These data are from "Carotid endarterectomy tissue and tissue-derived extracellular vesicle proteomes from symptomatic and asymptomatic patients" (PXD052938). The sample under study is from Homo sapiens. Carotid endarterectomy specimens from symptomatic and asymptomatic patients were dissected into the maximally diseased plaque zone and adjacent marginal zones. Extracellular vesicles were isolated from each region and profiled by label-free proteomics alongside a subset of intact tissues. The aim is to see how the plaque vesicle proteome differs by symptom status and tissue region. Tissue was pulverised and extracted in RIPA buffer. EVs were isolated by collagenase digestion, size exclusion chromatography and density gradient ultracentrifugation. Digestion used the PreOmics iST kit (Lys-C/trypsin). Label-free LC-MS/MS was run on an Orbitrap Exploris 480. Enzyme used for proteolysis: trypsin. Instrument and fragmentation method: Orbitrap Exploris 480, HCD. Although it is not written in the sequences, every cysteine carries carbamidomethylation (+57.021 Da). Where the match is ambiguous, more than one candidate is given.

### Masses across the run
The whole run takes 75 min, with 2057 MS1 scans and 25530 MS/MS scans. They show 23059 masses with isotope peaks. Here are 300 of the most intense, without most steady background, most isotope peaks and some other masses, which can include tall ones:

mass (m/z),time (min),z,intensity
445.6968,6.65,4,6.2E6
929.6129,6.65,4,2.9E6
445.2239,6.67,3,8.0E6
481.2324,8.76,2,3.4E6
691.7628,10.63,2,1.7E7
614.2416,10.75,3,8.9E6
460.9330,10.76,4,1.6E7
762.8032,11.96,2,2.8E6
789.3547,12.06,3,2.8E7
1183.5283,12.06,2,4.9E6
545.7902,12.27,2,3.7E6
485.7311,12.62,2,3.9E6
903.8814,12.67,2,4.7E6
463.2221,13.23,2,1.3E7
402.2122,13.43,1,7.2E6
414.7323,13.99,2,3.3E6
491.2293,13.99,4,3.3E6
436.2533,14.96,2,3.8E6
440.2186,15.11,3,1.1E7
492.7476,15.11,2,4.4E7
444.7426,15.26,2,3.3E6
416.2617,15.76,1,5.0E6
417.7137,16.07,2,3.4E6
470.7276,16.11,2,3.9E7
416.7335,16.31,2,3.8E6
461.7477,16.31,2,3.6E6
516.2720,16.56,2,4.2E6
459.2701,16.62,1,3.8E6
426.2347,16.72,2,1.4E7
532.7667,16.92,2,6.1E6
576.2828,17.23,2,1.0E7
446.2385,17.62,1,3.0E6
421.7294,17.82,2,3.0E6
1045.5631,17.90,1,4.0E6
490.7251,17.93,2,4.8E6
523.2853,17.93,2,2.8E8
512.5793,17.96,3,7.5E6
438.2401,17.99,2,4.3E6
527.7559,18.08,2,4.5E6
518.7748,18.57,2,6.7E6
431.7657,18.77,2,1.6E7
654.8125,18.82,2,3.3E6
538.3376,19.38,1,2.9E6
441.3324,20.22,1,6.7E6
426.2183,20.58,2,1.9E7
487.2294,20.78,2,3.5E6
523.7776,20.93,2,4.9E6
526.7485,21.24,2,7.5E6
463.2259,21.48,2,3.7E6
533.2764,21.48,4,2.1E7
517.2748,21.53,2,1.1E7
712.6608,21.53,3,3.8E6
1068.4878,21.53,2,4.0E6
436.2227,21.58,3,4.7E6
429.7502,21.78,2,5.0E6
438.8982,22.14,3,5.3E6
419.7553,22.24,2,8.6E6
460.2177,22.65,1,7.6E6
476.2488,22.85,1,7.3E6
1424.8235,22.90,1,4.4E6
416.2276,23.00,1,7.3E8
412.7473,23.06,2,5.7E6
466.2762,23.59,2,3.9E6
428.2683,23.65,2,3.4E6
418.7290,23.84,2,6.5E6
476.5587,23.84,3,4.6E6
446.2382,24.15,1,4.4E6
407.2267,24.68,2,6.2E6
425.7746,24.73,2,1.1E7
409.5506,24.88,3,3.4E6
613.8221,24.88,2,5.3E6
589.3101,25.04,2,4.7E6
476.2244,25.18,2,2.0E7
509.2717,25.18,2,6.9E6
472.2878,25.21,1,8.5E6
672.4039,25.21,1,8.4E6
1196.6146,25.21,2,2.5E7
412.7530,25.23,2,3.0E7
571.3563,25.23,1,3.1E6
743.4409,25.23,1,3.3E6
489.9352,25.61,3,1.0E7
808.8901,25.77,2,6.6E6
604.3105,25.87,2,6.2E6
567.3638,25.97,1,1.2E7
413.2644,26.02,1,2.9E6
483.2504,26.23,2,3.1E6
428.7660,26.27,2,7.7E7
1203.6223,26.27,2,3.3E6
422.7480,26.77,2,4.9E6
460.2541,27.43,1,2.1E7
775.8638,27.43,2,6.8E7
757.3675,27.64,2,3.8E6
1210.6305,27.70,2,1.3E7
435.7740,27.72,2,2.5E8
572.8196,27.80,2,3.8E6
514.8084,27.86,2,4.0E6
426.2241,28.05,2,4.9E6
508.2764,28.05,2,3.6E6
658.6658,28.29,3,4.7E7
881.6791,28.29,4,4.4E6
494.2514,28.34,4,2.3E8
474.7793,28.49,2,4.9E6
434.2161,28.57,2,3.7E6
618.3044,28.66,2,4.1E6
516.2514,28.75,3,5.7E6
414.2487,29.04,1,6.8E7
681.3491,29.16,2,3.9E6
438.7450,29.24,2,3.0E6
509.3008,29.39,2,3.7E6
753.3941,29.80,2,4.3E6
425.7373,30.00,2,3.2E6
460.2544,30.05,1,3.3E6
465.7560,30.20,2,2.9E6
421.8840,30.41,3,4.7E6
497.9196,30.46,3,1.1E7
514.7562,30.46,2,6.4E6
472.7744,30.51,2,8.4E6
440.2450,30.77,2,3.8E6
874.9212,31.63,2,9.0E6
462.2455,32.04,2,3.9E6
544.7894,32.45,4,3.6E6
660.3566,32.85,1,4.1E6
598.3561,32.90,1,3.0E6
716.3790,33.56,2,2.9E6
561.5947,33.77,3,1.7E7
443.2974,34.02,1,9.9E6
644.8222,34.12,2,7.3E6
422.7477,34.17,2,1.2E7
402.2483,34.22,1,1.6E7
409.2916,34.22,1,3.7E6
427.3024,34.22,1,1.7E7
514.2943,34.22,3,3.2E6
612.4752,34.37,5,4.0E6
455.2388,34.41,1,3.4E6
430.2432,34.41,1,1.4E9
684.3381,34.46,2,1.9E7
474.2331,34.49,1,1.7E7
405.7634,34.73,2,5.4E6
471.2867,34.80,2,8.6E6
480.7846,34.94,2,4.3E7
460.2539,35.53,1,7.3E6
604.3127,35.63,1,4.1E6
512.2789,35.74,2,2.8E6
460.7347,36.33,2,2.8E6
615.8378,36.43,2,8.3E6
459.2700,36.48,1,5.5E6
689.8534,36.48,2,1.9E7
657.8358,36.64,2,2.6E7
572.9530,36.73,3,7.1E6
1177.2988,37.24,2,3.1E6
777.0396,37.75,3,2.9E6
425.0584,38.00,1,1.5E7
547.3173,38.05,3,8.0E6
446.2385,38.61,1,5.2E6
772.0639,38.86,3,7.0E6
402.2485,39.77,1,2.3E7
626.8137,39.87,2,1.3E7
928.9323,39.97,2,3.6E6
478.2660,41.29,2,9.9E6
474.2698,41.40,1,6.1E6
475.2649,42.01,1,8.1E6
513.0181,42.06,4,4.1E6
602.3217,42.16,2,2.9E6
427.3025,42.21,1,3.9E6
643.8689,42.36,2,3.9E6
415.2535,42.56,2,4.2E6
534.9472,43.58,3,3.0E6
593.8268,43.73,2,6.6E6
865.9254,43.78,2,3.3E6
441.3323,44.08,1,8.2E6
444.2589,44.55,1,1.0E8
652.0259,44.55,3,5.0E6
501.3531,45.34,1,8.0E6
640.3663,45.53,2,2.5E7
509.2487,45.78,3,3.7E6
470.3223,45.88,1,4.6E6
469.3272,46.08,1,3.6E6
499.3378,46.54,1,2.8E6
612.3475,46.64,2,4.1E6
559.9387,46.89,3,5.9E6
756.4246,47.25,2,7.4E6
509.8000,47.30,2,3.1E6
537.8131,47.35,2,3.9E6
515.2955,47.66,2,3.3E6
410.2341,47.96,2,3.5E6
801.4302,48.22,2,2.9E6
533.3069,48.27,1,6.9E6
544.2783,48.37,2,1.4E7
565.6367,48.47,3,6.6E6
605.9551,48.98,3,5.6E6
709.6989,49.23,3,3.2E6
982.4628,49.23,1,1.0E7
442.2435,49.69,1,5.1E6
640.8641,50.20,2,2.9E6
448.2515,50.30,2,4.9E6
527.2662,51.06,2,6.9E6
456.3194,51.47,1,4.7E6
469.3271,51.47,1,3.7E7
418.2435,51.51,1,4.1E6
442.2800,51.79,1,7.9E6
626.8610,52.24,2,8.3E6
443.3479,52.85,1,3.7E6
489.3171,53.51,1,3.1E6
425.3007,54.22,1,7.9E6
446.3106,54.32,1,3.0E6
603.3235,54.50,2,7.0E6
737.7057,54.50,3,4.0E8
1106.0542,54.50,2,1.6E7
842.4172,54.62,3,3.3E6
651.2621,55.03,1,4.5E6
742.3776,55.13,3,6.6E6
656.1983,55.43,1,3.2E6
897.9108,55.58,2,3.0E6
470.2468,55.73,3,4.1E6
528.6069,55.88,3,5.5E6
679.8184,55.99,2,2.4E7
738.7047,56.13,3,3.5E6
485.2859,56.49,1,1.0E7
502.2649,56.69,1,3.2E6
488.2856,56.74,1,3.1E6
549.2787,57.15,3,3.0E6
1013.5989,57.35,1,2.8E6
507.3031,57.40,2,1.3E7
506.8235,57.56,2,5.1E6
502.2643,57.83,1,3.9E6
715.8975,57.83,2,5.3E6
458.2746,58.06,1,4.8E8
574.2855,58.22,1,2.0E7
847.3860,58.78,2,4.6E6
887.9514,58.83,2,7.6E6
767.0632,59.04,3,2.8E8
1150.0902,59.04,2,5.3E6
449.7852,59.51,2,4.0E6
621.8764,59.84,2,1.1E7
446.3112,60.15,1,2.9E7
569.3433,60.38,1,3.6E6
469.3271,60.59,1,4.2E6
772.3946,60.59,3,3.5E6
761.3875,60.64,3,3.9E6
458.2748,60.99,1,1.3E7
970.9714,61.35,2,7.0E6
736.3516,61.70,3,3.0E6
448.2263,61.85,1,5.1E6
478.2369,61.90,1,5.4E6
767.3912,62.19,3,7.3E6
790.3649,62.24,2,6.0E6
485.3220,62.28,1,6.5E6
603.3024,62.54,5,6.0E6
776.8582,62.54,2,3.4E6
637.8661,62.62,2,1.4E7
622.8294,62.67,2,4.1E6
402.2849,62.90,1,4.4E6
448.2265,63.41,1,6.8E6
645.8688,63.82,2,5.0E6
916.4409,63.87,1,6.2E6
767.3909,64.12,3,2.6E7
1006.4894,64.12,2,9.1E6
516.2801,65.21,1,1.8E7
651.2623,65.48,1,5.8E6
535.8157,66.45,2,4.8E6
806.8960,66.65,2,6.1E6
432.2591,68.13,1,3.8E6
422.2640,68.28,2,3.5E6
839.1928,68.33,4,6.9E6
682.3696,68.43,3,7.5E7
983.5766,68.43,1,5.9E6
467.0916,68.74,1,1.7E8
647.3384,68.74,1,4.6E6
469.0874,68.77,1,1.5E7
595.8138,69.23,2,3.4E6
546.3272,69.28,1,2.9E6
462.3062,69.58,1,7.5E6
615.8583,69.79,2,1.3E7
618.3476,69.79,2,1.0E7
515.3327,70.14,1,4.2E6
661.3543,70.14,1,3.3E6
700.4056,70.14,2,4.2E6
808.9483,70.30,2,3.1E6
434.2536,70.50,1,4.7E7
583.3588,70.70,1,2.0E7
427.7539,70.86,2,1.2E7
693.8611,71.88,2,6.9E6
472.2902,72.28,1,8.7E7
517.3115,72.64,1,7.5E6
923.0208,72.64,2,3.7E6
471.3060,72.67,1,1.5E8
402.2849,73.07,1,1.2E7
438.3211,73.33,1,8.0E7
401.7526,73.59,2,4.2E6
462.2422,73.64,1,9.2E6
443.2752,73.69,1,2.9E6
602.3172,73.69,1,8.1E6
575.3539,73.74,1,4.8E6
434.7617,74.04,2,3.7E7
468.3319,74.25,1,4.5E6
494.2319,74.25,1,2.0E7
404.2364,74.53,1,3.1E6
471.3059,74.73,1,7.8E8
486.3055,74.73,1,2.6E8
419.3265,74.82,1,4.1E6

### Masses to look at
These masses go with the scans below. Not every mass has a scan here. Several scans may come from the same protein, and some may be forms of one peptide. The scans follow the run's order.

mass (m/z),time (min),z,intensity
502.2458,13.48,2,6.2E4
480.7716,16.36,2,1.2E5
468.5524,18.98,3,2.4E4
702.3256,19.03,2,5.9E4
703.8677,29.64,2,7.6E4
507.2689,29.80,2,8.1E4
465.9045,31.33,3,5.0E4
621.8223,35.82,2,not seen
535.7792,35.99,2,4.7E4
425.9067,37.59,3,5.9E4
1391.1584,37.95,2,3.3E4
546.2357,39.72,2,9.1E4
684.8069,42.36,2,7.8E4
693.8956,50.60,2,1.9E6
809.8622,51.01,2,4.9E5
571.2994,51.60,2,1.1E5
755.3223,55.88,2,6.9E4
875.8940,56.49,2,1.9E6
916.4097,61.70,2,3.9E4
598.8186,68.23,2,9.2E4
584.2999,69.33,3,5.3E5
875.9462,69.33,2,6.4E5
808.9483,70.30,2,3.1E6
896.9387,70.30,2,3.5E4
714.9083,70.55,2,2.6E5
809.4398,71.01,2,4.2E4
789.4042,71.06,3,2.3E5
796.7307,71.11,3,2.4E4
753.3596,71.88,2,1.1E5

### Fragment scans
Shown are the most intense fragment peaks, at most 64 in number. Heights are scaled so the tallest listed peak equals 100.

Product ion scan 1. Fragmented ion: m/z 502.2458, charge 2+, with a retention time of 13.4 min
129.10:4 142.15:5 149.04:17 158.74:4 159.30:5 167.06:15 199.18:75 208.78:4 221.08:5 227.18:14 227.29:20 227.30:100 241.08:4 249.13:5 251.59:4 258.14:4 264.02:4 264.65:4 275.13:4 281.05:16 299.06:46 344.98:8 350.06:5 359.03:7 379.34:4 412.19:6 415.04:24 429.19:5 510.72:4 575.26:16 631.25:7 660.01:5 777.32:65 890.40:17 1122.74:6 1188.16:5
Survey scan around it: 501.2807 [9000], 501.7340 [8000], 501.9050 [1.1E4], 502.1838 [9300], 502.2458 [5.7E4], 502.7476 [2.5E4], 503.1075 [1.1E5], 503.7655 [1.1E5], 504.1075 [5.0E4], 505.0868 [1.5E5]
Peak labels: 275.13 y2 +QQ, 412.19 y3 +H, 575.26 y4 +Y, 777.32 y6 +SD, 890.40 y7 +I, 227.18 b2 +II, 199.18 a2, 429.19 int. YHQ
Possible peptides:
  IISDYHQQ [0.99]

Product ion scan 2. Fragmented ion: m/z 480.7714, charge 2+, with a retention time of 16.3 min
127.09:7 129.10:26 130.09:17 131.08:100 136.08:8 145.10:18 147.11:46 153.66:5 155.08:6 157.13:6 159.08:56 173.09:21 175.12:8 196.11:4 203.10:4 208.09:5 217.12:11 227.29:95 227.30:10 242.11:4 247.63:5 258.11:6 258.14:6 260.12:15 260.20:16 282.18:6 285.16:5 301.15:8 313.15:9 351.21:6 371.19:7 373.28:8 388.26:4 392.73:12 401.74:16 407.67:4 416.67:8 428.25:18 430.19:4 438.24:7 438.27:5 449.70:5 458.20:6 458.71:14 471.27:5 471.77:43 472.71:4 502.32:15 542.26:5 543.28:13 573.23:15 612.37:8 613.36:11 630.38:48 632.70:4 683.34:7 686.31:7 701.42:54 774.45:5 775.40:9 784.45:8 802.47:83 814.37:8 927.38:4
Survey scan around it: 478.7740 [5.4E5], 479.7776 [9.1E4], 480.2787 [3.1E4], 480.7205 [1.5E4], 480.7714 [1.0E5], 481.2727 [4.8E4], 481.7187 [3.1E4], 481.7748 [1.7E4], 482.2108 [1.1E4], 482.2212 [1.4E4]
Peak labels: 147.11 y1 +K, 260.20 y2 +I, 373.28 y3 +I, 502.32 y4 +E, 630.38 y5 +Q, 701.42 y6 +A, 351.21 y6 2+, 802.47 y7 +T, 401.74 y7 2+, 159.08 b2 +SA, 260.12 b3 +T, 129.10 y1-H2O, 130.09 y1-NH3, 612.37 y5-H2O, 613.36 y5-NH3, 784.45 y7-H2O, 392.73 y7-H2O 2+, 428.25 y8-H2O 2+, 242.11 b3-H2O, 313.15 b4-H2O, 683.34 b7-H2O, 131.08 a2, 471.77 precursor-H2O 2+, 145.10 int. AT-CO, 155.08 int. AT-H2O, 173.09 int. AT, 258.11 int. QE, 301.15 int. TAQ, 371.19 int. QEI, 430.19 int. TAQE
Possible peptides:
  SATAQEIIK [0.99]

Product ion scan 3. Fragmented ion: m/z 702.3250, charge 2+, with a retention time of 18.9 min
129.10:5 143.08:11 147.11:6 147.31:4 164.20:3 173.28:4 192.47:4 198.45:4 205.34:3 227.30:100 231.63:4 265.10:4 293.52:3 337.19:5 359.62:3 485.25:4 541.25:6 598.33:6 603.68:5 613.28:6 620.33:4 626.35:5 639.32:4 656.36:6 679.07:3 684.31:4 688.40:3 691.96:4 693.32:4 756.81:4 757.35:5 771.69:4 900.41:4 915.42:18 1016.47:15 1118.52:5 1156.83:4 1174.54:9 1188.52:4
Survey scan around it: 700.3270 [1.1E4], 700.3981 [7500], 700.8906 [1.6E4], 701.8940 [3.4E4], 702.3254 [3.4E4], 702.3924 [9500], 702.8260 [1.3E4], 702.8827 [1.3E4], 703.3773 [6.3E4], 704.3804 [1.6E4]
Peak labels: 147.11 y1 +K, 337.19 y2 +W[Trp->Kynurenin], 757.35 y5 +YQE, 915.42 y7 +GT, 1016.47 y8 +T, 1174.54 y10 +GT, 143.08 b2 +AA, 129.10 y1-H2O, 693.32 precursor-H2O 2+
Possible peptides:
  AASGTTGTYQEW[Trp->Kynurenin]K [0.90]

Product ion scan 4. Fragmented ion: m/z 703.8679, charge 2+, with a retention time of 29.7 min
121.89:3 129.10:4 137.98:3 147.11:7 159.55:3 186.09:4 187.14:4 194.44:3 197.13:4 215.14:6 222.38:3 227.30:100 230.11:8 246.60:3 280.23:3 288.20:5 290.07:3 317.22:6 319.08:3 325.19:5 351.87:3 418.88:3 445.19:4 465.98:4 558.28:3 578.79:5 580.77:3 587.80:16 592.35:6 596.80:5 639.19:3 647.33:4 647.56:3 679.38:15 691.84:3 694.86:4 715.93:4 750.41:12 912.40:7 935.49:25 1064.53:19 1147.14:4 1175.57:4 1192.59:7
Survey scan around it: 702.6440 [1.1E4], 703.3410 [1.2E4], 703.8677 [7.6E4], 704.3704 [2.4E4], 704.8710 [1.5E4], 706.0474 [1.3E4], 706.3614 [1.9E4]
Peak labels: 147.11 y1 +K, 317.22 y3 +GL, 592.35 y5 +FQ, 679.38 y6 +S, 750.41 y7 +A, 935.49 y9 +GQ, 1064.53 y10 +E, 1192.59 y11 +Q, 596.80 y11 2+, 647.33 y12 2+ +T, 215.14 b2 +LT, 129.10 y1-H2O, 1175.57 y11-NH3, 587.80 y11-H2O 2+, 197.13 b2-H2O, 325.19 b3-H2O, 187.14 a2, 694.86 precursor-H2O 2+, 186.09 int. GQ, 230.11 int. TQ
Possible peptides:
  LTQEGQASFQGLK [0.99]

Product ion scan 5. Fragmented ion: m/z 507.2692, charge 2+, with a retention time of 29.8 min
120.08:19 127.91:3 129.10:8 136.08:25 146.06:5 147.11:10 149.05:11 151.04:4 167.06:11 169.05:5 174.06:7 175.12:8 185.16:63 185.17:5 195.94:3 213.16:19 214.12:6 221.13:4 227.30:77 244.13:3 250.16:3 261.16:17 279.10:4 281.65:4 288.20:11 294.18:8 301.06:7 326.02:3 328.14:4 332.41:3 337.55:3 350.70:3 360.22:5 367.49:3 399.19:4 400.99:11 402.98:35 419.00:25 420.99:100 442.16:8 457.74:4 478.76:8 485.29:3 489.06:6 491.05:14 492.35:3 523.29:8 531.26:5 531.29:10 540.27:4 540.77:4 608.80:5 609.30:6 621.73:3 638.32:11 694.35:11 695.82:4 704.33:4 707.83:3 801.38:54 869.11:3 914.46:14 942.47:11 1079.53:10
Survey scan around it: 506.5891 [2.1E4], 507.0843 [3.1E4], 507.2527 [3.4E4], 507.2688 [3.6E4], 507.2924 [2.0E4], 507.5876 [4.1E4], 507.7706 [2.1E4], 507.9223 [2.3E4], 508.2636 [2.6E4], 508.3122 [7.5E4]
Peak labels: 147.11 y1 +K, 261.16 y2 +N, 360.22 y3 +V, 523.29 y4 +Y, 638.32 y5 +D, 801.38 y6 +Y, 914.46 y7 +L, 457.74 y7 2+, 213.16 b2 +VL, 129.10 y1-H2O, 244.13 y2-NH3, 185.16 a2, 442.16 int. YDY, 136.08 immonium Y
Possible peptides:
  VLYDYVNK [0.99]

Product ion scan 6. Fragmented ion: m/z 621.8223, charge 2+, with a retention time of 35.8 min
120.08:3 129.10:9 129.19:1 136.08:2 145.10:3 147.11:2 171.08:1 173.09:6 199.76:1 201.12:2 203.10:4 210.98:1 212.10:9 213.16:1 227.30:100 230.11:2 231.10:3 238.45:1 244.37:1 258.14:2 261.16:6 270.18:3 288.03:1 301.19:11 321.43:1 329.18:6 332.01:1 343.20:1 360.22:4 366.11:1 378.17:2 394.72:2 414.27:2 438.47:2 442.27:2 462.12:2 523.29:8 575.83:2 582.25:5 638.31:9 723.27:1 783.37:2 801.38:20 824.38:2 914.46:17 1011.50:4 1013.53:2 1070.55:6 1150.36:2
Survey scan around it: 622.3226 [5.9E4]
Against scan 5, this peptide measures about 229.11 Da heavier. Shared peaks include scan 5's y1, y2, y3, y4, y5, y6 and y7. Moved by the same mass: scan 5's b2 to 442.27 (b5 here).
Peak labels: 147.11 y1 +K, 261.16 y2 +N, 360.22 y3 +V, 523.29 y4 +Y, 638.31 y5 +D, 801.38 y6 +Y, 914.46 y7 +L, 1013.53 y8 +V, 1070.55 y9 +G, 173.09 b2 +AT, 230.11 b3 +G, 329.18 b4 +V, 442.27 b5 +L, 129.10 y1-H2O, 343.20 y3-NH3, 783.37 y6-H2O, 212.10 b3-H2O, 145.10 a2, 301.19 a4, 414.27 a5, 258.14 int. TGV, 270.18 int. GVL, 378.17 int. DYV, 136.08 immonium Y
Possible peptides:
  ATGVLYDYVNK [0.99]

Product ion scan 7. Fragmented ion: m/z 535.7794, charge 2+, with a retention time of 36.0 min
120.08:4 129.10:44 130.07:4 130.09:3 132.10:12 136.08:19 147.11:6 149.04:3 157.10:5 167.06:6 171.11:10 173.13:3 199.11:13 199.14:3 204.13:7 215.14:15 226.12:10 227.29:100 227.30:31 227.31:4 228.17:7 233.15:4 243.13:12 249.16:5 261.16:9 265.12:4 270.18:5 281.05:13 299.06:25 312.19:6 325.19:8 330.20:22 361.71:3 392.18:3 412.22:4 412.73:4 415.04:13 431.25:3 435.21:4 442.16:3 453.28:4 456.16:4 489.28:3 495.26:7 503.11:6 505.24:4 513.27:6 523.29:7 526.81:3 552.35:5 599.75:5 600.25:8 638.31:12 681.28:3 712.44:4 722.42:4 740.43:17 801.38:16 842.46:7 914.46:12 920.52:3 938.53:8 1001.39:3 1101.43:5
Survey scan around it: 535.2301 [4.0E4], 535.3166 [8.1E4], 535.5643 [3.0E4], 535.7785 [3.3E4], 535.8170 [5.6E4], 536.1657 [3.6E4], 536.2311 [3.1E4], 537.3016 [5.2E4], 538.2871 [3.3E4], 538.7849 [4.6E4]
Relative to scan 5, the neutral mass is about 57.02 Da heavier. The peaks in common include scan 5's y1, y2, y4, y5, y6 and y7. Moved by the same mass: scan 5's b2 to 270.18 (b3 here).
Peak labels: 147.11 y1 +K, 261.16 y2 +N, 523.29 y4 +YV, 638.31 y5 +D, 801.38 y6 +Y, 914.46 y7 +L, 157.10 b2 +GV, 270.18 b3 +L, 130.09 y1-NH3, 129.10 a2, 392.18 int. LYD, 442.16 int. YDY, 136.08 immonium Y
Possible peptides:
  GVLYDYVNK [0.99]

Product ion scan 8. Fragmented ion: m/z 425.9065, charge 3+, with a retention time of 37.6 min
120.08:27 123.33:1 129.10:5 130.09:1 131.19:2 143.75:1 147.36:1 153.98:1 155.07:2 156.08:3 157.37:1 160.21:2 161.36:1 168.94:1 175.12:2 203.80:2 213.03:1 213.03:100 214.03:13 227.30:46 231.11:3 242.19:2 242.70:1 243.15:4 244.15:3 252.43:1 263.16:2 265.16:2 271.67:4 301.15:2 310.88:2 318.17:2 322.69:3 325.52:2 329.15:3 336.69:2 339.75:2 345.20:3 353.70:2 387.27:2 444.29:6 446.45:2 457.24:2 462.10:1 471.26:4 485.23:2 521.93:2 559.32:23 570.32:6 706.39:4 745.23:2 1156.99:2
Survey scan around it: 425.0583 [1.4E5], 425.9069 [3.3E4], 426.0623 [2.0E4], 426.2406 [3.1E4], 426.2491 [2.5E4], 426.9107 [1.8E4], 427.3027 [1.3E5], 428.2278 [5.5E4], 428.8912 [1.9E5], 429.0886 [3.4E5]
Peak labels: 175.12 y1 +R, 387.27 y3 +LV, 444.29 y4 +G, 559.32 y5 +D, 706.39 y6 +F, 353.70 y6 2+, 242.19 b2 +LK, 471.26 b4 +DN, 570.32 b5 +V, 329.15 int. DNV, 457.24 int. KDNV, 120.08 immonium F
Possible peptides:
  LKDNVFDGLVR [0.99]

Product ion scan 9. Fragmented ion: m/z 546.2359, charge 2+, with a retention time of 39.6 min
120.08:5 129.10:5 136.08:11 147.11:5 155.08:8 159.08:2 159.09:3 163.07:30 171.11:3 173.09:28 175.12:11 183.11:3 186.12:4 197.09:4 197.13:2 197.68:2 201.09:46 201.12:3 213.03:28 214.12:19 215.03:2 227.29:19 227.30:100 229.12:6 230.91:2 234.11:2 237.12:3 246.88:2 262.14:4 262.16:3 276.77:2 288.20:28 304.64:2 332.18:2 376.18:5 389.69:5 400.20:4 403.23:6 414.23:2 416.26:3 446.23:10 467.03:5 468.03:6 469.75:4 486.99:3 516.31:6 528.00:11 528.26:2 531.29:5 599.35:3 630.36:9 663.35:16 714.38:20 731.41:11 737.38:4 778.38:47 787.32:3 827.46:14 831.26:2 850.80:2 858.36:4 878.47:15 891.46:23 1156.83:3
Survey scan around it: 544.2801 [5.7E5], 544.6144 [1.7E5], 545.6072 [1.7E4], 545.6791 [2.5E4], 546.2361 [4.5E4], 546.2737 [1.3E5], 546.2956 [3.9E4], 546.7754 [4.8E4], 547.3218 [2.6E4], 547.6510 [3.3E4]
Peak labels: 163.07 y2 +SG, 234.11 y3 +A, 214.12 b2 +VN, 400.20 b3 +W, 787.32 b6 +EEE, 858.36 b7 +A, 197.09 b2-NH3, 186.12 a2, 159.09 immonium W
Possible peptides:
  VNWEEEAASG [0.75]
  anything else [0.25]

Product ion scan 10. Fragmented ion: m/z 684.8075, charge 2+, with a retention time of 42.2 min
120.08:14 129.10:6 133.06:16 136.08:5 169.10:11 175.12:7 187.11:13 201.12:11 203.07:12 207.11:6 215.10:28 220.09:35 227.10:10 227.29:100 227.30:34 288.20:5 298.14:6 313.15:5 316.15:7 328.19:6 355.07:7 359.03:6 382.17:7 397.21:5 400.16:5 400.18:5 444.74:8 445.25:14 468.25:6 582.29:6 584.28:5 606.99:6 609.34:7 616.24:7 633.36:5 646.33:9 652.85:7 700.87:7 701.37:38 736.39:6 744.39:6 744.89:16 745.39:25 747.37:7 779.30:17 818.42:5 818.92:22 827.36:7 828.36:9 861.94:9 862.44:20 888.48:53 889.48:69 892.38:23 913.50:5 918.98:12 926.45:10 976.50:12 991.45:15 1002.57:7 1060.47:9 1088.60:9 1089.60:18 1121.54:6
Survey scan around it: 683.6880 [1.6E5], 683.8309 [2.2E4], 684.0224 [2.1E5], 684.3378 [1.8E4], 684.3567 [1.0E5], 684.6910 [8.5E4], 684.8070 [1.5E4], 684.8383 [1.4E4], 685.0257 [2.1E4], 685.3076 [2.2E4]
Peak labels: 133.06 y1 +N, 220.09 y2 +S, 400.16 b3 +DFH, 616.24 b5 +SE, 779.30 b6 +Y, 892.38 b7 +I, 991.45 b8 +V, 203.07 y2-NH3, 1060.47 b9-H2O, 120.08 immonium F, 136.08 immonium Y
Possible peptides:
  DFHSEYIVSASN [0.99]

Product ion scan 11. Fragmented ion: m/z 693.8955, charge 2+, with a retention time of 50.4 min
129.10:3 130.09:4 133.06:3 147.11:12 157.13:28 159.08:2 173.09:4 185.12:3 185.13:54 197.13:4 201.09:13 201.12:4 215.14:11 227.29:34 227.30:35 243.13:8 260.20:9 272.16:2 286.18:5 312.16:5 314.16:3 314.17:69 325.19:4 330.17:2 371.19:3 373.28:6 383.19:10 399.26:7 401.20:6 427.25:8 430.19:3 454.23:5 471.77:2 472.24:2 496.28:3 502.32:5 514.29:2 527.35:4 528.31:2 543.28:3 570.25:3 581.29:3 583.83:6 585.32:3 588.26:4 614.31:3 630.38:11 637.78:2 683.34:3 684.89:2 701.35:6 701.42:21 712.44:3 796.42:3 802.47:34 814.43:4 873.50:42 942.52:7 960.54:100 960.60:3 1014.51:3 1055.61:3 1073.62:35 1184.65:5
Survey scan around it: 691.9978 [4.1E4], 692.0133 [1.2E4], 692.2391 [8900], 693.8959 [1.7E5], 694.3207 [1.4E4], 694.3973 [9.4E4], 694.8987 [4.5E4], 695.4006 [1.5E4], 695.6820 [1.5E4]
Compared with scan 2, this peptide measures about 426.25 Da heavier. The peaks in common include scan 2's y1, y2, y3, y4, y5, y6 and y7. Shifted by that mass: that scan's b2 to 585.32 (b6 here).
Peak labels: 147.11 y1 +K, 260.20 y2 +I, 373.28 y3 +I, 502.32 y4 +E, 630.38 y5 +Q, 701.42 y6 +A, 802.47 y7 +T, 873.50 y8 +A, 960.54 y9 +S, 1073.62 y10 +L, 185.13 b2 +IA, 314.17 b3 +E, 427.25 b4 +L, 514.29 b5 +S, 585.32 b6 +A, 1014.51 b10, 129.10 y1-H2O, 130.09 y1-NH3, 942.52 y9-H2O, 471.77 y9-H2O 2+, 1055.61 y10-H2O, 528.31 y10-H2O 2+, 1184.65 y11-H2O, 496.28 b5-H2O, 157.13 a2, 286.18 a3, 399.26 a4, 684.89 precursor-H2O 2+, 159.08 int. SA, 173.09 int. AT, 201.09 int. AE, 201.12 int. LS, 215.14 int. EL-CO, 243.13 int. EL, 272.16 int. LSA, 312.16 int. ELS-H2O, 330.17 int. ELS, 371.19 int. QEI, 401.20 int. AELS, 430.19 int. TAQE
Possible peptides:
  IAELSATAQEIIK [0.99]

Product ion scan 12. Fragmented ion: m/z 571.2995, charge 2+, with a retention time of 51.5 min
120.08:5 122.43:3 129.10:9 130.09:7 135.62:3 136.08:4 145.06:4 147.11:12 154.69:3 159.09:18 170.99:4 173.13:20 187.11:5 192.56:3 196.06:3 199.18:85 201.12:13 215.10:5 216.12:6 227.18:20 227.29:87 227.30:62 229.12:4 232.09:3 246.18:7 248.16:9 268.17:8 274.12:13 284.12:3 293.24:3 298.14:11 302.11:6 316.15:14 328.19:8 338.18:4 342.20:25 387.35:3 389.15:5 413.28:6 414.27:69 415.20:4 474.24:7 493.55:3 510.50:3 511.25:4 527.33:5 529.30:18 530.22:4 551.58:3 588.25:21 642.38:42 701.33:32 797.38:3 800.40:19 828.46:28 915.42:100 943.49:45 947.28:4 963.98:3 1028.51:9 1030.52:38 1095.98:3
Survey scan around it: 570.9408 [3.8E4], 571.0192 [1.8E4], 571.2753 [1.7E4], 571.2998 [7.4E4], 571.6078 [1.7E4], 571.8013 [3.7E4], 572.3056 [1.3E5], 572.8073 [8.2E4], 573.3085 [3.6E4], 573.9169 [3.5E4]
Peak labels: 338.18 y2 +YR, 588.25 y4 +SM[Dioxidation], 701.33 y5 +I, 800.40 y6 +V, 915.42 y7 +D, 1028.51 y8 +I, 227.18 b2 +LI, 342.20 b3 +D, 199.18 a2, 328.19 int. IDV, 136.08 immonium Y
Possible peptides:
  LIDVISM[Dioxidation]YR [0.90]

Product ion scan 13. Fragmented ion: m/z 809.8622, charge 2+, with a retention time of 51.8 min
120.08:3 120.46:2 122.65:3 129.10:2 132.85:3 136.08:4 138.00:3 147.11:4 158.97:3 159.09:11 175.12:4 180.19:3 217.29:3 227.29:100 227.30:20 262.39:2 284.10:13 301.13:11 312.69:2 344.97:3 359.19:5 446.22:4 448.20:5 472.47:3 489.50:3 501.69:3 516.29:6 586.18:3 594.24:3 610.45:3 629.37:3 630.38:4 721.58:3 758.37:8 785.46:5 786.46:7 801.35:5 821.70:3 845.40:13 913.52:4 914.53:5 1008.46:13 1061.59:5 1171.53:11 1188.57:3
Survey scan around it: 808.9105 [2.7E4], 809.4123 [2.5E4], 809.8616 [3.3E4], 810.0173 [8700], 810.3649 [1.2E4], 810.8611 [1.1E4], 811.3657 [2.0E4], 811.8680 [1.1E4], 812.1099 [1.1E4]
Peak labels: 147.11 y1 +K, 359.19 y3 +PD, 446.22 y4 +S, 758.37 y7 +PQS, 845.40 y8 +S, 1008.46 y9 +Y, 1171.53 y10 +Y, 301.13 b2 +WN, 448.20 b3 +F, 284.10 b2-NH3, 594.24 b4-NH3, 801.35 precursor-NH3 2+, 120.08 immonium F, 136.08 immonium Y, 159.09 immonium W
Possible peptides:
  WNFYYSPQSSPDK [0.99]
Likely interfering peptide: GGVNDNFQGVLQNVR, charge 2, m/z 808.91; its peaks: 175.12 y1, 516.29 y4, 629.37 y5, 785.46 y7, 913.52 y8

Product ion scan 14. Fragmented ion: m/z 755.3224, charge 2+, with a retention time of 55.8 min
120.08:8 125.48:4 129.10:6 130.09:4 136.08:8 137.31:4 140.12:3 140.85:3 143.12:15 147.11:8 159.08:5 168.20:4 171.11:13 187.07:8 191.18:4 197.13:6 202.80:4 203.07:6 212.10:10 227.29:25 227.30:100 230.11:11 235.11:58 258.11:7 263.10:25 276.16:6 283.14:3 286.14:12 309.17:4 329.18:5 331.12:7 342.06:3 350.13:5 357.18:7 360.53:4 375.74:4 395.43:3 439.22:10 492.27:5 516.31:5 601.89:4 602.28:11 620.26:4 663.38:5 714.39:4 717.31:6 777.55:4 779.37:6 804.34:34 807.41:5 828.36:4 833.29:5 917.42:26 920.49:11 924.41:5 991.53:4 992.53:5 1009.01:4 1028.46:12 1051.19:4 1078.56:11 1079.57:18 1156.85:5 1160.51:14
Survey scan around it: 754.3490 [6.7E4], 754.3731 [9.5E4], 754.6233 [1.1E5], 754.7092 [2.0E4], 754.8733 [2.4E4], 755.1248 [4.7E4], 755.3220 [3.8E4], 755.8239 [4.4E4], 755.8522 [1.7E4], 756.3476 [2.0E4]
Peak labels: 147.11 y1 +K, 276.16 y2 +E, 439.22 y3 +Y, 602.28 y4 +Y, 717.31 y5 +D, 804.34 y6 +S, 917.42 y7 +L, 1160.51 y9 +DQ, 263.10 b2 +DF, 350.13 b3 +S, 129.10 y1-H2O, 130.09 y1-NH3, 1028.46 y8-NH3, 235.11 a2, 329.18 int. QLS, 331.12 int. SDQ, 357.18 int. DQL, 120.08 immonium F, 136.08 immonium Y
Possible peptides:
  DFSDQLSDYYEK [0.99]

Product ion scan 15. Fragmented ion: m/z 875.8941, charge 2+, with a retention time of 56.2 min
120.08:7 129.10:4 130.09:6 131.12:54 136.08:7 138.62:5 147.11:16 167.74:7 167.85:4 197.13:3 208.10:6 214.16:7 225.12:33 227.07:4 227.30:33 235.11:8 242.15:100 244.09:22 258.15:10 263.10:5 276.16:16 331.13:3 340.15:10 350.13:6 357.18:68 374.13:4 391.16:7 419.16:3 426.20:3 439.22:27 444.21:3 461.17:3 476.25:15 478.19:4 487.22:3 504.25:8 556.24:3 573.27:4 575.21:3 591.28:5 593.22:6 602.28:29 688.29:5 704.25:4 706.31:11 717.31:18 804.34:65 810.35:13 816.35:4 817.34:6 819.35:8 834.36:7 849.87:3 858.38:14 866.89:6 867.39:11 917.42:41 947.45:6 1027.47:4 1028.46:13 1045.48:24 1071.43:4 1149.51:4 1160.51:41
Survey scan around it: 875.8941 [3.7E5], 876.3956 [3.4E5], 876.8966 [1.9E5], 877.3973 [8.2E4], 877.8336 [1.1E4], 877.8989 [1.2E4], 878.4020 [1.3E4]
Against scan 14, the neutral mass is about 241.14 Da heavier. Recurring here: scan 14's y1, y2, y3, y4, y5, y6, y7 and y9. Moved by the same mass: that scan's b2 to 504.25 (b4 here), b3 to 591.28 (b5 here).
Peak labels: 147.11 y1 +K, 276.16 y2 +E, 439.22 y3 +Y, 602.28 y4 +Y, 717.31 y5 +D, 804.34 y6 +S, 917.42 y7 +L, 1045.48 y8 +Q, 1160.51 y9 +D, 819.35 y13 2+, 242.15 b2 +LQ, 357.18 b3 +D, 504.25 b4 +F, 591.28 b5 +S, 706.31 b6 +D, 834.36 b7 +Q, 947.45 b8 +L, 1149.51 b10 +SD, 129.10 y1-H2O, 130.09 y1-NH3, 258.15 y2-H2O, 1027.47 y8-H2O, 1028.46 y8-NH3, 810.35 y13-H2O 2+, 225.12 b2-NH3, 340.15 b3-NH3, 487.22 b4-NH3, 573.27 b5-H2O, 688.29 b6-H2O, 816.35 b7-H2O, 817.34 b7-NH3, 214.16 a2, 476.25 a4, 866.89 precursor-H2O 2+, 867.39 precursor-NH3 2+, 235.11 int. FS, 244.09 int. QD, 263.10 int. DF, 331.13 int. SDQ, 350.13 int. DFS, 391.16 int. QDF, 444.21 int. SDQL, 478.19 int. QDFS, 120.08 immonium F, 136.08 immonium Y
Possible peptides:
  LQDFSDQLSDYYEK [0.99]

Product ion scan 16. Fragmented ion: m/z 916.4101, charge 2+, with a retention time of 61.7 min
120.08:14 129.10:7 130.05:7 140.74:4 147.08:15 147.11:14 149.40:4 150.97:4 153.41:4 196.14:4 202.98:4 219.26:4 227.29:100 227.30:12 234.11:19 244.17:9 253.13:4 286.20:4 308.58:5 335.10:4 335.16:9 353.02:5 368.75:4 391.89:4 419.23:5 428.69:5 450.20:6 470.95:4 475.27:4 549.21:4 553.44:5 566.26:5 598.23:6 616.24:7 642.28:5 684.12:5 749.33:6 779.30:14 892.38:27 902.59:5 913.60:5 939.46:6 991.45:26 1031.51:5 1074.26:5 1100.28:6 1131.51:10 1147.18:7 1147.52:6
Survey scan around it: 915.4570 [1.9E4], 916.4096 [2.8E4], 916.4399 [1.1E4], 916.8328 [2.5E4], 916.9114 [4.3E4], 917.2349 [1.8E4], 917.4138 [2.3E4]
Compared with scan 10, this peptide measures about 463.21 Da heavier. Recurring here: scan 10's b5, b6, b7 and b8.
Peak labels: 147.08 y1 +Q, 234.11 y2 +S, 335.16 y3 +T, 616.24 b5, 779.30 b6 +Y, 892.38 b7 +I, 991.45 b8 +V, 749.33 b13 2+, 130.05 y1-NH3, 598.23 b5-H2O, 1131.51 b10-H2O, 566.26 b10-H2O 2+, 450.20 int. SNFT, 120.08 immonium F
Possible peptides:
  DFHSEYIVSASNFTSQ [0.90]

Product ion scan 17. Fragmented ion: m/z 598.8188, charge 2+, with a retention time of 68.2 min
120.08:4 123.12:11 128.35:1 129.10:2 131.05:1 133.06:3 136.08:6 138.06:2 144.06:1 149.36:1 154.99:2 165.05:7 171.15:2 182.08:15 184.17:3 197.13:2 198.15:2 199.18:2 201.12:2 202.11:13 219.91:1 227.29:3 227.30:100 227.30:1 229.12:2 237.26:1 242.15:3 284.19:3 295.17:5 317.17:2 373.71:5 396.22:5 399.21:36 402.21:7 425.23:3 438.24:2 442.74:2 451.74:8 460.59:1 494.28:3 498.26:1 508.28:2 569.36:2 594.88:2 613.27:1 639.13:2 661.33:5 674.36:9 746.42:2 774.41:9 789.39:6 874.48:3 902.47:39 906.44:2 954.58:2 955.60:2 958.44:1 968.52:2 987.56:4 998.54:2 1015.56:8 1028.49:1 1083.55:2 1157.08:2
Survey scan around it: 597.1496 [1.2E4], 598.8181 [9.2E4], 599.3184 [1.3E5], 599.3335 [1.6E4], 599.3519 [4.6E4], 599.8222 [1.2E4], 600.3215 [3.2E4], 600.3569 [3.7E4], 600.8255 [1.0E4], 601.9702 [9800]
Peak labels: 182.08 y1 +Y, 295.17 y2 +I, 968.52 y7, 1083.55 y8 +D, 229.12 b2 +LD, 661.33 b5 +FRE, 774.41 b6 +I, 902.47 b7 +Q, 451.74 b7 2+, 1015.56 b8 +I, 508.28 b8 2+, 442.74 b7-H2O 2+, 998.54 b8-NH3, 201.12 a2, 746.42 a6, 874.48 a7, 987.56 a8, 120.08 immonium F, 136.08 immonium Y
Possible peptides:
  LDFREIQIY [0.99]

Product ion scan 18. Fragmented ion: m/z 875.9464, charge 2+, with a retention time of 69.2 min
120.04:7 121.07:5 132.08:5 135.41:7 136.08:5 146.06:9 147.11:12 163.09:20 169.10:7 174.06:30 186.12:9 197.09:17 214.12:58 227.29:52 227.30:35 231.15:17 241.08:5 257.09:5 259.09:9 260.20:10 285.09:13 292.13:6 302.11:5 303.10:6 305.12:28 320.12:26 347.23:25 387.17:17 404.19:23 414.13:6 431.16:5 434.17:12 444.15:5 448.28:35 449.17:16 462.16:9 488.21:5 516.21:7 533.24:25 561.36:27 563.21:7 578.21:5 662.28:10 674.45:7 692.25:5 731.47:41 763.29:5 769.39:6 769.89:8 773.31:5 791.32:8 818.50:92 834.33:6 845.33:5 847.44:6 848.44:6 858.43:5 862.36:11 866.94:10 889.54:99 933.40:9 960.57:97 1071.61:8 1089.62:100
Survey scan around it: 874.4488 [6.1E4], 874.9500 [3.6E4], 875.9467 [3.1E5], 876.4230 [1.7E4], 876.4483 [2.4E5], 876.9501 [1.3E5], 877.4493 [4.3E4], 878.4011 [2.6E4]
Peak labels: 147.11 y1 +K, 260.20 y2 +L, 347.23 y3 +S, 448.28 y4 +T, 561.36 y5 +L, 674.45 y6 +L, 731.47 y7 +G, 818.50 y8 +S, 889.54 y9 +A, 960.57 y10 +A, 1089.62 y11 +E, 769.39 y14 2+ +W[Trp->Kynurenin]EE, 214.12 b2 +VN, 404.19 b3 +W[Trp->Kynurenin], 533.24 b4 +E, 662.28 b5 +E, 791.32 b6 +E, 862.36 b7 +A, 933.40 b8 +A, 1071.61 y11-H2O, 197.09 b2-NH3, 387.17 b3-NH3, 516.21 b4-NH3, 773.31 b6-H2O, 845.33 b7-NH3, 186.12 a2, 866.94 precursor-H2O 2+, 241.08 int. EE-H2O, 259.09 int. EE, 292.13 int. W[Trp->Kynurenin]E-CO, 302.11 int. W[Trp->Kynurenin]E-H2O, 305.12 int. NW[Trp->Kynurenin], 320.12 int. W[Trp->Kynurenin]E, 431.16 int. W[Trp->Kynurenin]EE-H2O, 434.17 int. NW[Trp->Kynurenin]E, 449.17 int. W[Trp->Kynurenin]EE, 563.21 int. NW[Trp->Kynurenin]EE, 578.21 int. W[Trp->Kynurenin]EEE, 769.89 y14 2+ iso1
Possible peptides:
  VNW[Trp->Kynurenin]EEEAASGLLTSLK [0.90]

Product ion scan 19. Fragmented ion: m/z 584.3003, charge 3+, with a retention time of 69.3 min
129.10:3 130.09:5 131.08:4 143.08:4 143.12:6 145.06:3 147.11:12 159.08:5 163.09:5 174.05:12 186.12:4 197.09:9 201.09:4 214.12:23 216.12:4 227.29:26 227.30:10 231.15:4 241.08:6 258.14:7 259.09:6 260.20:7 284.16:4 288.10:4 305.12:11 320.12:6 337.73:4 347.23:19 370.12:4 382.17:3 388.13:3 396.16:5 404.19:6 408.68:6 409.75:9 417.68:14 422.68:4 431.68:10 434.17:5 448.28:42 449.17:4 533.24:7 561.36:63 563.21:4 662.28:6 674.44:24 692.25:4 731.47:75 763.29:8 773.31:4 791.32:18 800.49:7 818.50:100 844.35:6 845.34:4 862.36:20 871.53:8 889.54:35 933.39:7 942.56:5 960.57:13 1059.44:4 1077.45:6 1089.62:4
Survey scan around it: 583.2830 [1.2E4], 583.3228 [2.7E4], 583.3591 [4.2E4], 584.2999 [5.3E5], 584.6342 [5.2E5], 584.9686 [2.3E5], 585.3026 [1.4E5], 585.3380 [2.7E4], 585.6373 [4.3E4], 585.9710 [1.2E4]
Same neutral mass as scan 18, at another charge and at about the same time. Shared peaks include scan 18's y4, y5, y6, y7, y8, y9, y10 and y11.
Peak labels: 147.11 y1 +K, 260.20 y2 +L, 347.23 y3 +S, 448.28 y4 +T, 561.36 y5 +L, 674.44 y6 +L, 337.73 y6 2+, 731.47 y7 +G, 818.50 y8 +S, 409.75 y8 2+, 889.54 y9 +A, 960.57 y10 +A, 1089.62 y11 +E, 214.12 b2 +VN, 404.19 b3 +W[Trp->Kynurenin], 533.24 b4 +E, 662.28 b5 +E, 791.32 b6 +E, 862.36 b7 +A, 933.39 b8 +A, 1077.45 b10 +SG, 129.10 y1-H2O, 130.09 y1-NH3, 800.49 y8-H2O, 871.53 y9-H2O, 942.56 y10-H2O, 197.09 b2-NH3, 773.31 b6-H2O, 844.35 b7-H2O, 845.34 b7-NH3, 1059.44 b10-H2O, 186.12 a2, 131.08 int. AS-CO, 143.08 int. AA, 145.06 int. SG, 159.08 int. AS, 201.09 int. EA, 241.08 int. EE-H2O, 258.14 int. SGL, 259.09 int. EE, 305.12 int. NW[Trp->Kynurenin], 320.12 int. W[Trp->Kynurenin]E, 370.12 int. EEE-H2O, 388.13 int. EEE, 434.17 int. NW[Trp->Kynurenin]E, 449.17 int. W[Trp->Kynurenin]EE, 563.21 int. NW[Trp->Kynurenin]EE
Possible peptides:
  VNW[Trp->Kynurenin]EEEAASGLLTSLK [0.90]

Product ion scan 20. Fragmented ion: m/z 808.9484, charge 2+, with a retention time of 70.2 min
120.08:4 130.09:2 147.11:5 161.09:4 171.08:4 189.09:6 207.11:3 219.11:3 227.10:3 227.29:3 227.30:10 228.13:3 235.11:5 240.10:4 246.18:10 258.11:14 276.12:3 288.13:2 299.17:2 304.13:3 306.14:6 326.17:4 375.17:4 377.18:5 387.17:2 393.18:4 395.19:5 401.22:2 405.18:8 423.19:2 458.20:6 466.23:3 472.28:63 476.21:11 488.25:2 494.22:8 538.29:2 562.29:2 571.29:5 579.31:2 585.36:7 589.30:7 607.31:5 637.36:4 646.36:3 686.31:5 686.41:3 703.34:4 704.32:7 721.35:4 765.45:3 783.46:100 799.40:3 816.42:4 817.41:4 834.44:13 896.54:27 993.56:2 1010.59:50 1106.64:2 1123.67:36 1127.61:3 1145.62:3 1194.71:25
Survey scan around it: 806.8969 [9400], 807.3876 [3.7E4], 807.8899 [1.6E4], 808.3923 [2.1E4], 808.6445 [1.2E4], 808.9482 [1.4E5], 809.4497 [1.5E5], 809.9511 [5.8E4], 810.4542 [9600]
Peak labels: 147.11 y1 +K, 246.18 y2 +V, 472.28 y4 +PE, 585.36 y5 +L, 686.41 y6 +T, 783.46 y7 +P, 896.54 y8 +L, 1010.59 y9 +N, 1123.67 y10 +L, 1194.71 y11 +A, 189.09 b2 +TS, 276.12 b3 +S, 423.19 b4 +F, 494.22 b5 +A, 607.31 b6 +L, 721.35 b7 +N, 834.44 b8 +L, 1145.62 b11 +PTL, 130.09 y1-NH3, 765.45 y7-H2O, 993.56 y9-NH3, 1106.64 y10-NH3, 171.08 b2-H2O, 258.11 b3-H2O, 405.18 b4-H2O, 476.21 b5-H2O, 589.30 b6-H2O, 703.34 b7-H2O, 704.32 b7-NH3, 816.42 b8-H2O, 817.41 b8-NH3, 1127.61 b11-H2O, 161.09 a2, 395.19 a4, 466.23 a5, 579.31 a6, 207.11 int. SF-CO, 219.11 int. FA, 227.10 int. PE, 228.13 int. LN, 235.11 int. SF, 288.13 int. SFA-H2O, 299.17 int. ALN, 306.14 int. SFA, 326.17 int. PEV, 393.18 int. SSFA, 538.29 int. PTLPE, 637.36 int. PTLPEV, 120.08 immonium F
Possible peptides:
  TSSFALNLPTLPEVK [0.99]

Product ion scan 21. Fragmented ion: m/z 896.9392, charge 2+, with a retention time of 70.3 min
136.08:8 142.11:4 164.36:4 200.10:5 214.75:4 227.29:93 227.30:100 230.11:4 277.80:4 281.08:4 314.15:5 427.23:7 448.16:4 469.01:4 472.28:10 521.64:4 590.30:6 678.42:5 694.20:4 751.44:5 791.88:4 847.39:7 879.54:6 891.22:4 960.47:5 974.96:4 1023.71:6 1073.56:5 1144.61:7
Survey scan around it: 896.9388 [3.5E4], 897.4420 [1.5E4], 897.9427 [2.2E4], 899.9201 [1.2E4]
Peak labels: 200.10 b2 +AQ, 314.15 b3 +N, 427.23 b4 +L, 590.30 b5 +Y, 847.39 b7 +QE, 960.47 b8 +L, 1073.56 b9 +L, 136.08 immonium Y
Possible peptides:
  AQNLYQELLTQEGQAS [0.90]

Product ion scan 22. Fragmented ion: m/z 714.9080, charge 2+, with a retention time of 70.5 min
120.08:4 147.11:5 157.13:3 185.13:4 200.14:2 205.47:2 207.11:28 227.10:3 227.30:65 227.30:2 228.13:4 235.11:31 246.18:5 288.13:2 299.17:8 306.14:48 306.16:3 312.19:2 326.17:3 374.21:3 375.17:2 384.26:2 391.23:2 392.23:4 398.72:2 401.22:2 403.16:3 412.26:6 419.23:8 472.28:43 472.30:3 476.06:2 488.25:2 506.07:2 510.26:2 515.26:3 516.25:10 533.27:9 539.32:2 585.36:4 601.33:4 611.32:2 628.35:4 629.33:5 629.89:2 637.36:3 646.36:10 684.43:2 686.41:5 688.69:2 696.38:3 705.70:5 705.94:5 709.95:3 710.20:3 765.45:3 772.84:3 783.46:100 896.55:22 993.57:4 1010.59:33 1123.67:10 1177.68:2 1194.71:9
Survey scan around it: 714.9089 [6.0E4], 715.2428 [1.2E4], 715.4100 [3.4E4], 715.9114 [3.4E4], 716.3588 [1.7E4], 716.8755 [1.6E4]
Against scan 20, this peptide measures about 188.08 Da lighter. The peaks in common include scan 20's y4, y5, y6, y7, y8, y9, y10 and y11. Moved by the same mass: that scan's b4 to 235.11 (b2 here), b5 to 306.14 (b3 here), b6 to 419.23 (b4 here), b7 to 533.27 (b5 here), b8 to 646.36 (b6 here).
Peak labels: 147.11 y1 +K, 246.18 y2 +V, 472.28 y4 +PE, 585.36 y5 +L, 686.41 y6 +T, 783.46 y7 +P, 392.23 y7 2+, 896.55 y8 +L, 1010.59 y9 +N, 1123.67 y10 +L, 1194.71 y11 +A, 235.11 b2 +SF, 306.14 b3 +A, 419.23 b4 +L, 533.27 b5 +N, 646.36 b6 +L, 765.45 y7-H2O, 993.57 y9-NH3, 1177.68 y11-NH3, 288.13 b3-H2O, 401.22 b4-H2O, 515.26 b5-H2O, 516.25 b5-NH3, 628.35 b6-H2O, 629.33 b6-NH3, 207.11 a2, 391.23 a4, 157.13 int. AL-CO, 185.13 int. AL, 200.14 int. LN-CO, 227.10 int. PE, 228.13 int. LN, 299.17 int. ALN, 312.19 int. LPT, 326.17 int. PEV, 412.26 int. ALNL, 637.36 int. PTLPEV, 120.08 immonium F
Possible peptides:
  SFALNLPTLPEVK [0.99]

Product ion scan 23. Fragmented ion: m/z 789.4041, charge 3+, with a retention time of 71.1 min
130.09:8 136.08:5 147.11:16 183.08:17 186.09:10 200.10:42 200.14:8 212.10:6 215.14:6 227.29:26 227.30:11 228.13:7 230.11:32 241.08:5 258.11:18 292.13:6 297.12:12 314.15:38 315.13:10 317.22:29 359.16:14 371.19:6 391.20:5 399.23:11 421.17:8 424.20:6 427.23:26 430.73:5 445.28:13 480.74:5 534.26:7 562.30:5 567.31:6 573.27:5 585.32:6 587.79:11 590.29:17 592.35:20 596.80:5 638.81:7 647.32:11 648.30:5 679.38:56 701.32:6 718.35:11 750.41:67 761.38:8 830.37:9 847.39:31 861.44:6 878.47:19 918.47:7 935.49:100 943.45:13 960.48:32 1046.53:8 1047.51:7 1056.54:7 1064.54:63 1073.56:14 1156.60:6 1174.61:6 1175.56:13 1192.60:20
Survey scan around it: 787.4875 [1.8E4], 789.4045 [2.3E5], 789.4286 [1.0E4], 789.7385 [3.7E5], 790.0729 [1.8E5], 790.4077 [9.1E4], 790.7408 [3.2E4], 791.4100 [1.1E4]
Relative to scan 21, this peptide measures about 573.33 Da heavier. Shared peaks include that scan's b2, b3, b4, b5, b7, b8 and b9.
Peak labels: 147.11 y1 +K, 317.22 y3 +GL, 445.28 y4 +Q, 592.35 y5 +F, 679.38 y6 +S, 750.41 y7 +A, 878.47 y8 +Q, 935.49 y9 +G, 1064.54 y10 +E, 1192.60 y11 +Q, 596.80 y11 2+, 647.32 y12 2+ +T, 200.10 b2 +AQ, 314.15 b3 +N, 427.23 b4 +L, 590.29 b5 +Y, 718.35 b6 +Q, 847.39 b7 +E, 960.48 b8 +L, 1073.56 b9 +L, 1174.61 b10 +T, 130.09 y1-NH3, 861.44 y8-NH3, 430.73 y8-H2O 2+, 918.47 y9-NH3, 1046.53 y10-H2O, 1047.51 y10-NH3, 1175.56 y11-NH3, 587.79 y11-H2O 2+, 638.81 y12-NH3 2+, 183.08 b2-NH3, 297.12 b3-NH3, 573.27 b5-NH3, 701.32 b6-NH3, 830.37 b7-NH3, 943.45 b8-NH3, 1056.54 b9-NH3, 1156.60 b10-H2O, 399.23 a4, 562.30 a5, 186.09 int. GQ, 200.14 int. NL-CO, 212.10 int. TQ-H2O, 215.14 int. LT, 228.13 int. NL, 230.11 int. TQ, 258.11 int. QE, 292.13 int. YQ, 315.13 int. QEG, 359.16 int. TQE, 371.19 int. QEL, 391.20 int. NLY, 421.17 int. YQE, 534.26 int. LYQE, 136.08 immonium Y
Possible peptides:
  AQNLYQELLTQEGQASFQGLK [0.99]

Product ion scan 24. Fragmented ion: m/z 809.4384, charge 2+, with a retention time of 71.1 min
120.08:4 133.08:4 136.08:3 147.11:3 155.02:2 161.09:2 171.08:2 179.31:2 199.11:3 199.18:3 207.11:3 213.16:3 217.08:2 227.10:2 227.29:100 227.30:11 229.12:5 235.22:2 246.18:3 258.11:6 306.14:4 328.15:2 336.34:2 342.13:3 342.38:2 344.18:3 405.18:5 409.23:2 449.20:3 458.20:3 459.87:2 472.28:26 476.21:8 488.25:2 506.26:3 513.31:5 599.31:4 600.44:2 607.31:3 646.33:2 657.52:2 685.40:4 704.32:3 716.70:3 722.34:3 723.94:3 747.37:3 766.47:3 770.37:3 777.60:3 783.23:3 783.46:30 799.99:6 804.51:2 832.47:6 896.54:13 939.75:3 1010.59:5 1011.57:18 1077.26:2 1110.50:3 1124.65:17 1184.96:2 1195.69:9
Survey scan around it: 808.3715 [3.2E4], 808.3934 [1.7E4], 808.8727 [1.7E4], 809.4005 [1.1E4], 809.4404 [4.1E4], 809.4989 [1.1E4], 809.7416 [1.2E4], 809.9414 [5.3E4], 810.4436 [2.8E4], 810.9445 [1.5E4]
Compared with scan 20, the neutral mass is about 0.98 Da heavier. The peaks in common include scan 20's b6, y1, y2, y4, y7 and y8. Shifted by that mass: scan 20's b7 to 722.34, y9 to 1011.57, y10 to 1124.65, y11 to 1195.69.
Peak labels: 147.11 y1 +K, 246.18 y2 +V, 472.28 y4 +PE, 783.46 y7 +PTL, 896.54 y8 +L, 1011.57 y9 +N[Deamidated], 1124.65 y10 +L, 1195.69 y11 +A, 607.31 b6, 722.34 b7 +N[Deamidated], 171.08 b2-H2O, 258.11 b3-H2O, 405.18 b4-H2O, 476.21 b5-H2O, 704.32 b7-H2O, 161.09 a2, 306.14 int. SFA, 120.08 immonium F
Possible peptides:
  TSSFALN[Deamidated]LPTLPEVK [0.99]

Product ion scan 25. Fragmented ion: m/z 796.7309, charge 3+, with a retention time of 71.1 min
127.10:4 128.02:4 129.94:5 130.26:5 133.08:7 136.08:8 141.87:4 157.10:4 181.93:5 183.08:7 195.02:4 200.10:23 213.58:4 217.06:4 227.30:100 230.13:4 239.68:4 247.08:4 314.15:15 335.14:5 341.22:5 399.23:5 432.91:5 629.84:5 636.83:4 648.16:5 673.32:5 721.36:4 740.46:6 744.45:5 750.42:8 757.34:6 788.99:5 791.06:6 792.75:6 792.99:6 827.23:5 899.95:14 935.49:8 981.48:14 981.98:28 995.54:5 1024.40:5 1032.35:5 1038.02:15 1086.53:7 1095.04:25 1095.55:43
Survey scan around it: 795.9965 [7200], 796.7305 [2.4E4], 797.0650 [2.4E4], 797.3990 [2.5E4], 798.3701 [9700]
Peak labels: 750.42 y7, 935.49 y9 +GQ, 899.95 y16 2+, 981.48 y17 2+ +Y, 1038.02 y18 2+ +L, 1095.04 y19 2+ +N, 200.10 b2 +AQ, 314.15 b3 +N, 183.08 b2-NH3, 791.06 precursor-NH3 3+, 136.08 immonium Y, 981.98 y17 2+ iso1, 1095.55 y19 2+ iso1
Possible peptides:
  AQNLYQELLTQEGQASFQGLK and a sodium ion in place of a proton (+21.982 Da), position not fixed by the fragments [0.40]
  anything else [0.60]

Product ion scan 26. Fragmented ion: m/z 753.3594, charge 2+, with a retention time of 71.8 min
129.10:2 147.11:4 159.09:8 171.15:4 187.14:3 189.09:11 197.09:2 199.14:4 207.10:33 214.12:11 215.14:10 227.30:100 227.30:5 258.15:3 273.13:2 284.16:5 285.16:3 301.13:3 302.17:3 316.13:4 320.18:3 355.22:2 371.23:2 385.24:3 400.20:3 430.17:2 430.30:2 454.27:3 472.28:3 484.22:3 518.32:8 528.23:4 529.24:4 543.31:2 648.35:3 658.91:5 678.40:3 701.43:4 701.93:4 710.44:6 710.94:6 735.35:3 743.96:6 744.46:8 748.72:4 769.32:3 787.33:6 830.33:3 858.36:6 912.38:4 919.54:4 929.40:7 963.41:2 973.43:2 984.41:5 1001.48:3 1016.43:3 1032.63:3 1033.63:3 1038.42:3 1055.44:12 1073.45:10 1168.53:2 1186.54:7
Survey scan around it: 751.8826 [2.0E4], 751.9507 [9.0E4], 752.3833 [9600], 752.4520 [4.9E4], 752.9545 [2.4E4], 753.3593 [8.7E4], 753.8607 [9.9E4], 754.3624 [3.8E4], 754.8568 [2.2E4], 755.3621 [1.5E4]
Peak labels: 207.10 y2 +TS, 320.18 y3 +L, 648.35 y7, 214.12 b2 +VN, 400.20 b3 +W, 529.24 b4 +E, 787.33 b6 +EE, 858.36 b7 +A, 929.40 b8 +A, 1016.43 b9 +S, 1073.45 b10 +G, 1186.54 b11 +L, 189.09 y2-H2O, 302.17 y3-H2O, 472.28 y5-H2O, 197.09 b2-NH3, 769.32 b6-H2O, 912.38 b8-NH3, 1055.44 b10-H2O, 1168.53 b11-H2O, 258.15 int. SGL, 371.23 int. SGLL, 385.24 int. GLLT, 430.17 int. NWE, 159.09 immonium W
Possible peptides:
  VNWEEEAASGLLTS [0.99]

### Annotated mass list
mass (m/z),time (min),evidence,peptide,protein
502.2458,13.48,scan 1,IISDYHQQ,APOB
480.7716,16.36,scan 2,SATAQEIIK,APOB
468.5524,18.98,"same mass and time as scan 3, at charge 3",AASGTTGTYQEW[Trp->Kynurenin]K,APOB
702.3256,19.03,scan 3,AASGTTGTYQEW[Trp->Kynurenin]K,APOB
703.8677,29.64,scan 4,LTQEGQASFQGLK,APOB
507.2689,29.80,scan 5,VLYDYVNK,APOB
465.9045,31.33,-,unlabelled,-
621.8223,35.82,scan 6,ATGVLYDYVNK,APOB
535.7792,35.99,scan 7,GVLYDYVNK,APOB
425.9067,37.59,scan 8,LKDNVFDGLVR,APOB
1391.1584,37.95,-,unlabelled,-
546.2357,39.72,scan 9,VNWEEEAASG (uncertain),"APOB, if the peptide is right"
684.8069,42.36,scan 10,DFHSEYIVSASN,APOB
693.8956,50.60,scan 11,IAELSATAQEIIK,APOB
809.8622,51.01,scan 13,WNFYYSPQSSPDK,APOB
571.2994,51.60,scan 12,LIDVISM[Dioxidation]YR,APOB
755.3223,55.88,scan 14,DFSDQLSDYYEK,APOB
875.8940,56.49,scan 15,LQDFSDQLSDYYEK,APOB
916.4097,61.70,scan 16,DFHSEYIVSASNFTSQ,APOB
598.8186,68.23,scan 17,LDFREIQIY,APOB
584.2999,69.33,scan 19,VNW[Trp->Kynurenin]EEEAASGLLTSLK,APOB
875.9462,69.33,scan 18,VNW[Trp->Kynurenin]EEEAASGLLTSLK,APOB
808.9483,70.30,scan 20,TSSFALNLPTLPEVK,APOB
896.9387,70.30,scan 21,AQNLYQELLTQEGQAS,APOB
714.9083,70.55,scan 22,SFALNLPTLPEVK,APOB
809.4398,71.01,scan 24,TSSFALN[Deamidated]LPTLPEVK,APOB
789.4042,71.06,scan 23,AQNLYQELLTQEGQASFQGLK,APOB
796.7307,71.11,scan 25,AQNLYQELLTQEGQASFQGLK + a sodium ion in place of a proton (+21.982 Da) (site open) (only a guess),"APOB, if the peptide is right"
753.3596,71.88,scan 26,VNWEEEAASGLLTS,APOB

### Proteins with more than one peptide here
- Scans 1, 2, 3, 4, 5, 6, 7, 8, 10, 11, 12, 13, 14, 15, 16, 17, 18, 19, 20, 21, 22, 23, 24 and 26: 22 peptides of Apolipoprotein B-100 (APOB, P04114). These scans cover residues 3763-3771, 3776-3790, 4022-4034, 4056-4071, 4077-4087, 4133-4145, 4148-4177, 4262-4270, 4420-4435, 4466-4478, 4487-4494 and 4499-4512 of its 4563 residues. Scans 9 and 25 may belong here too.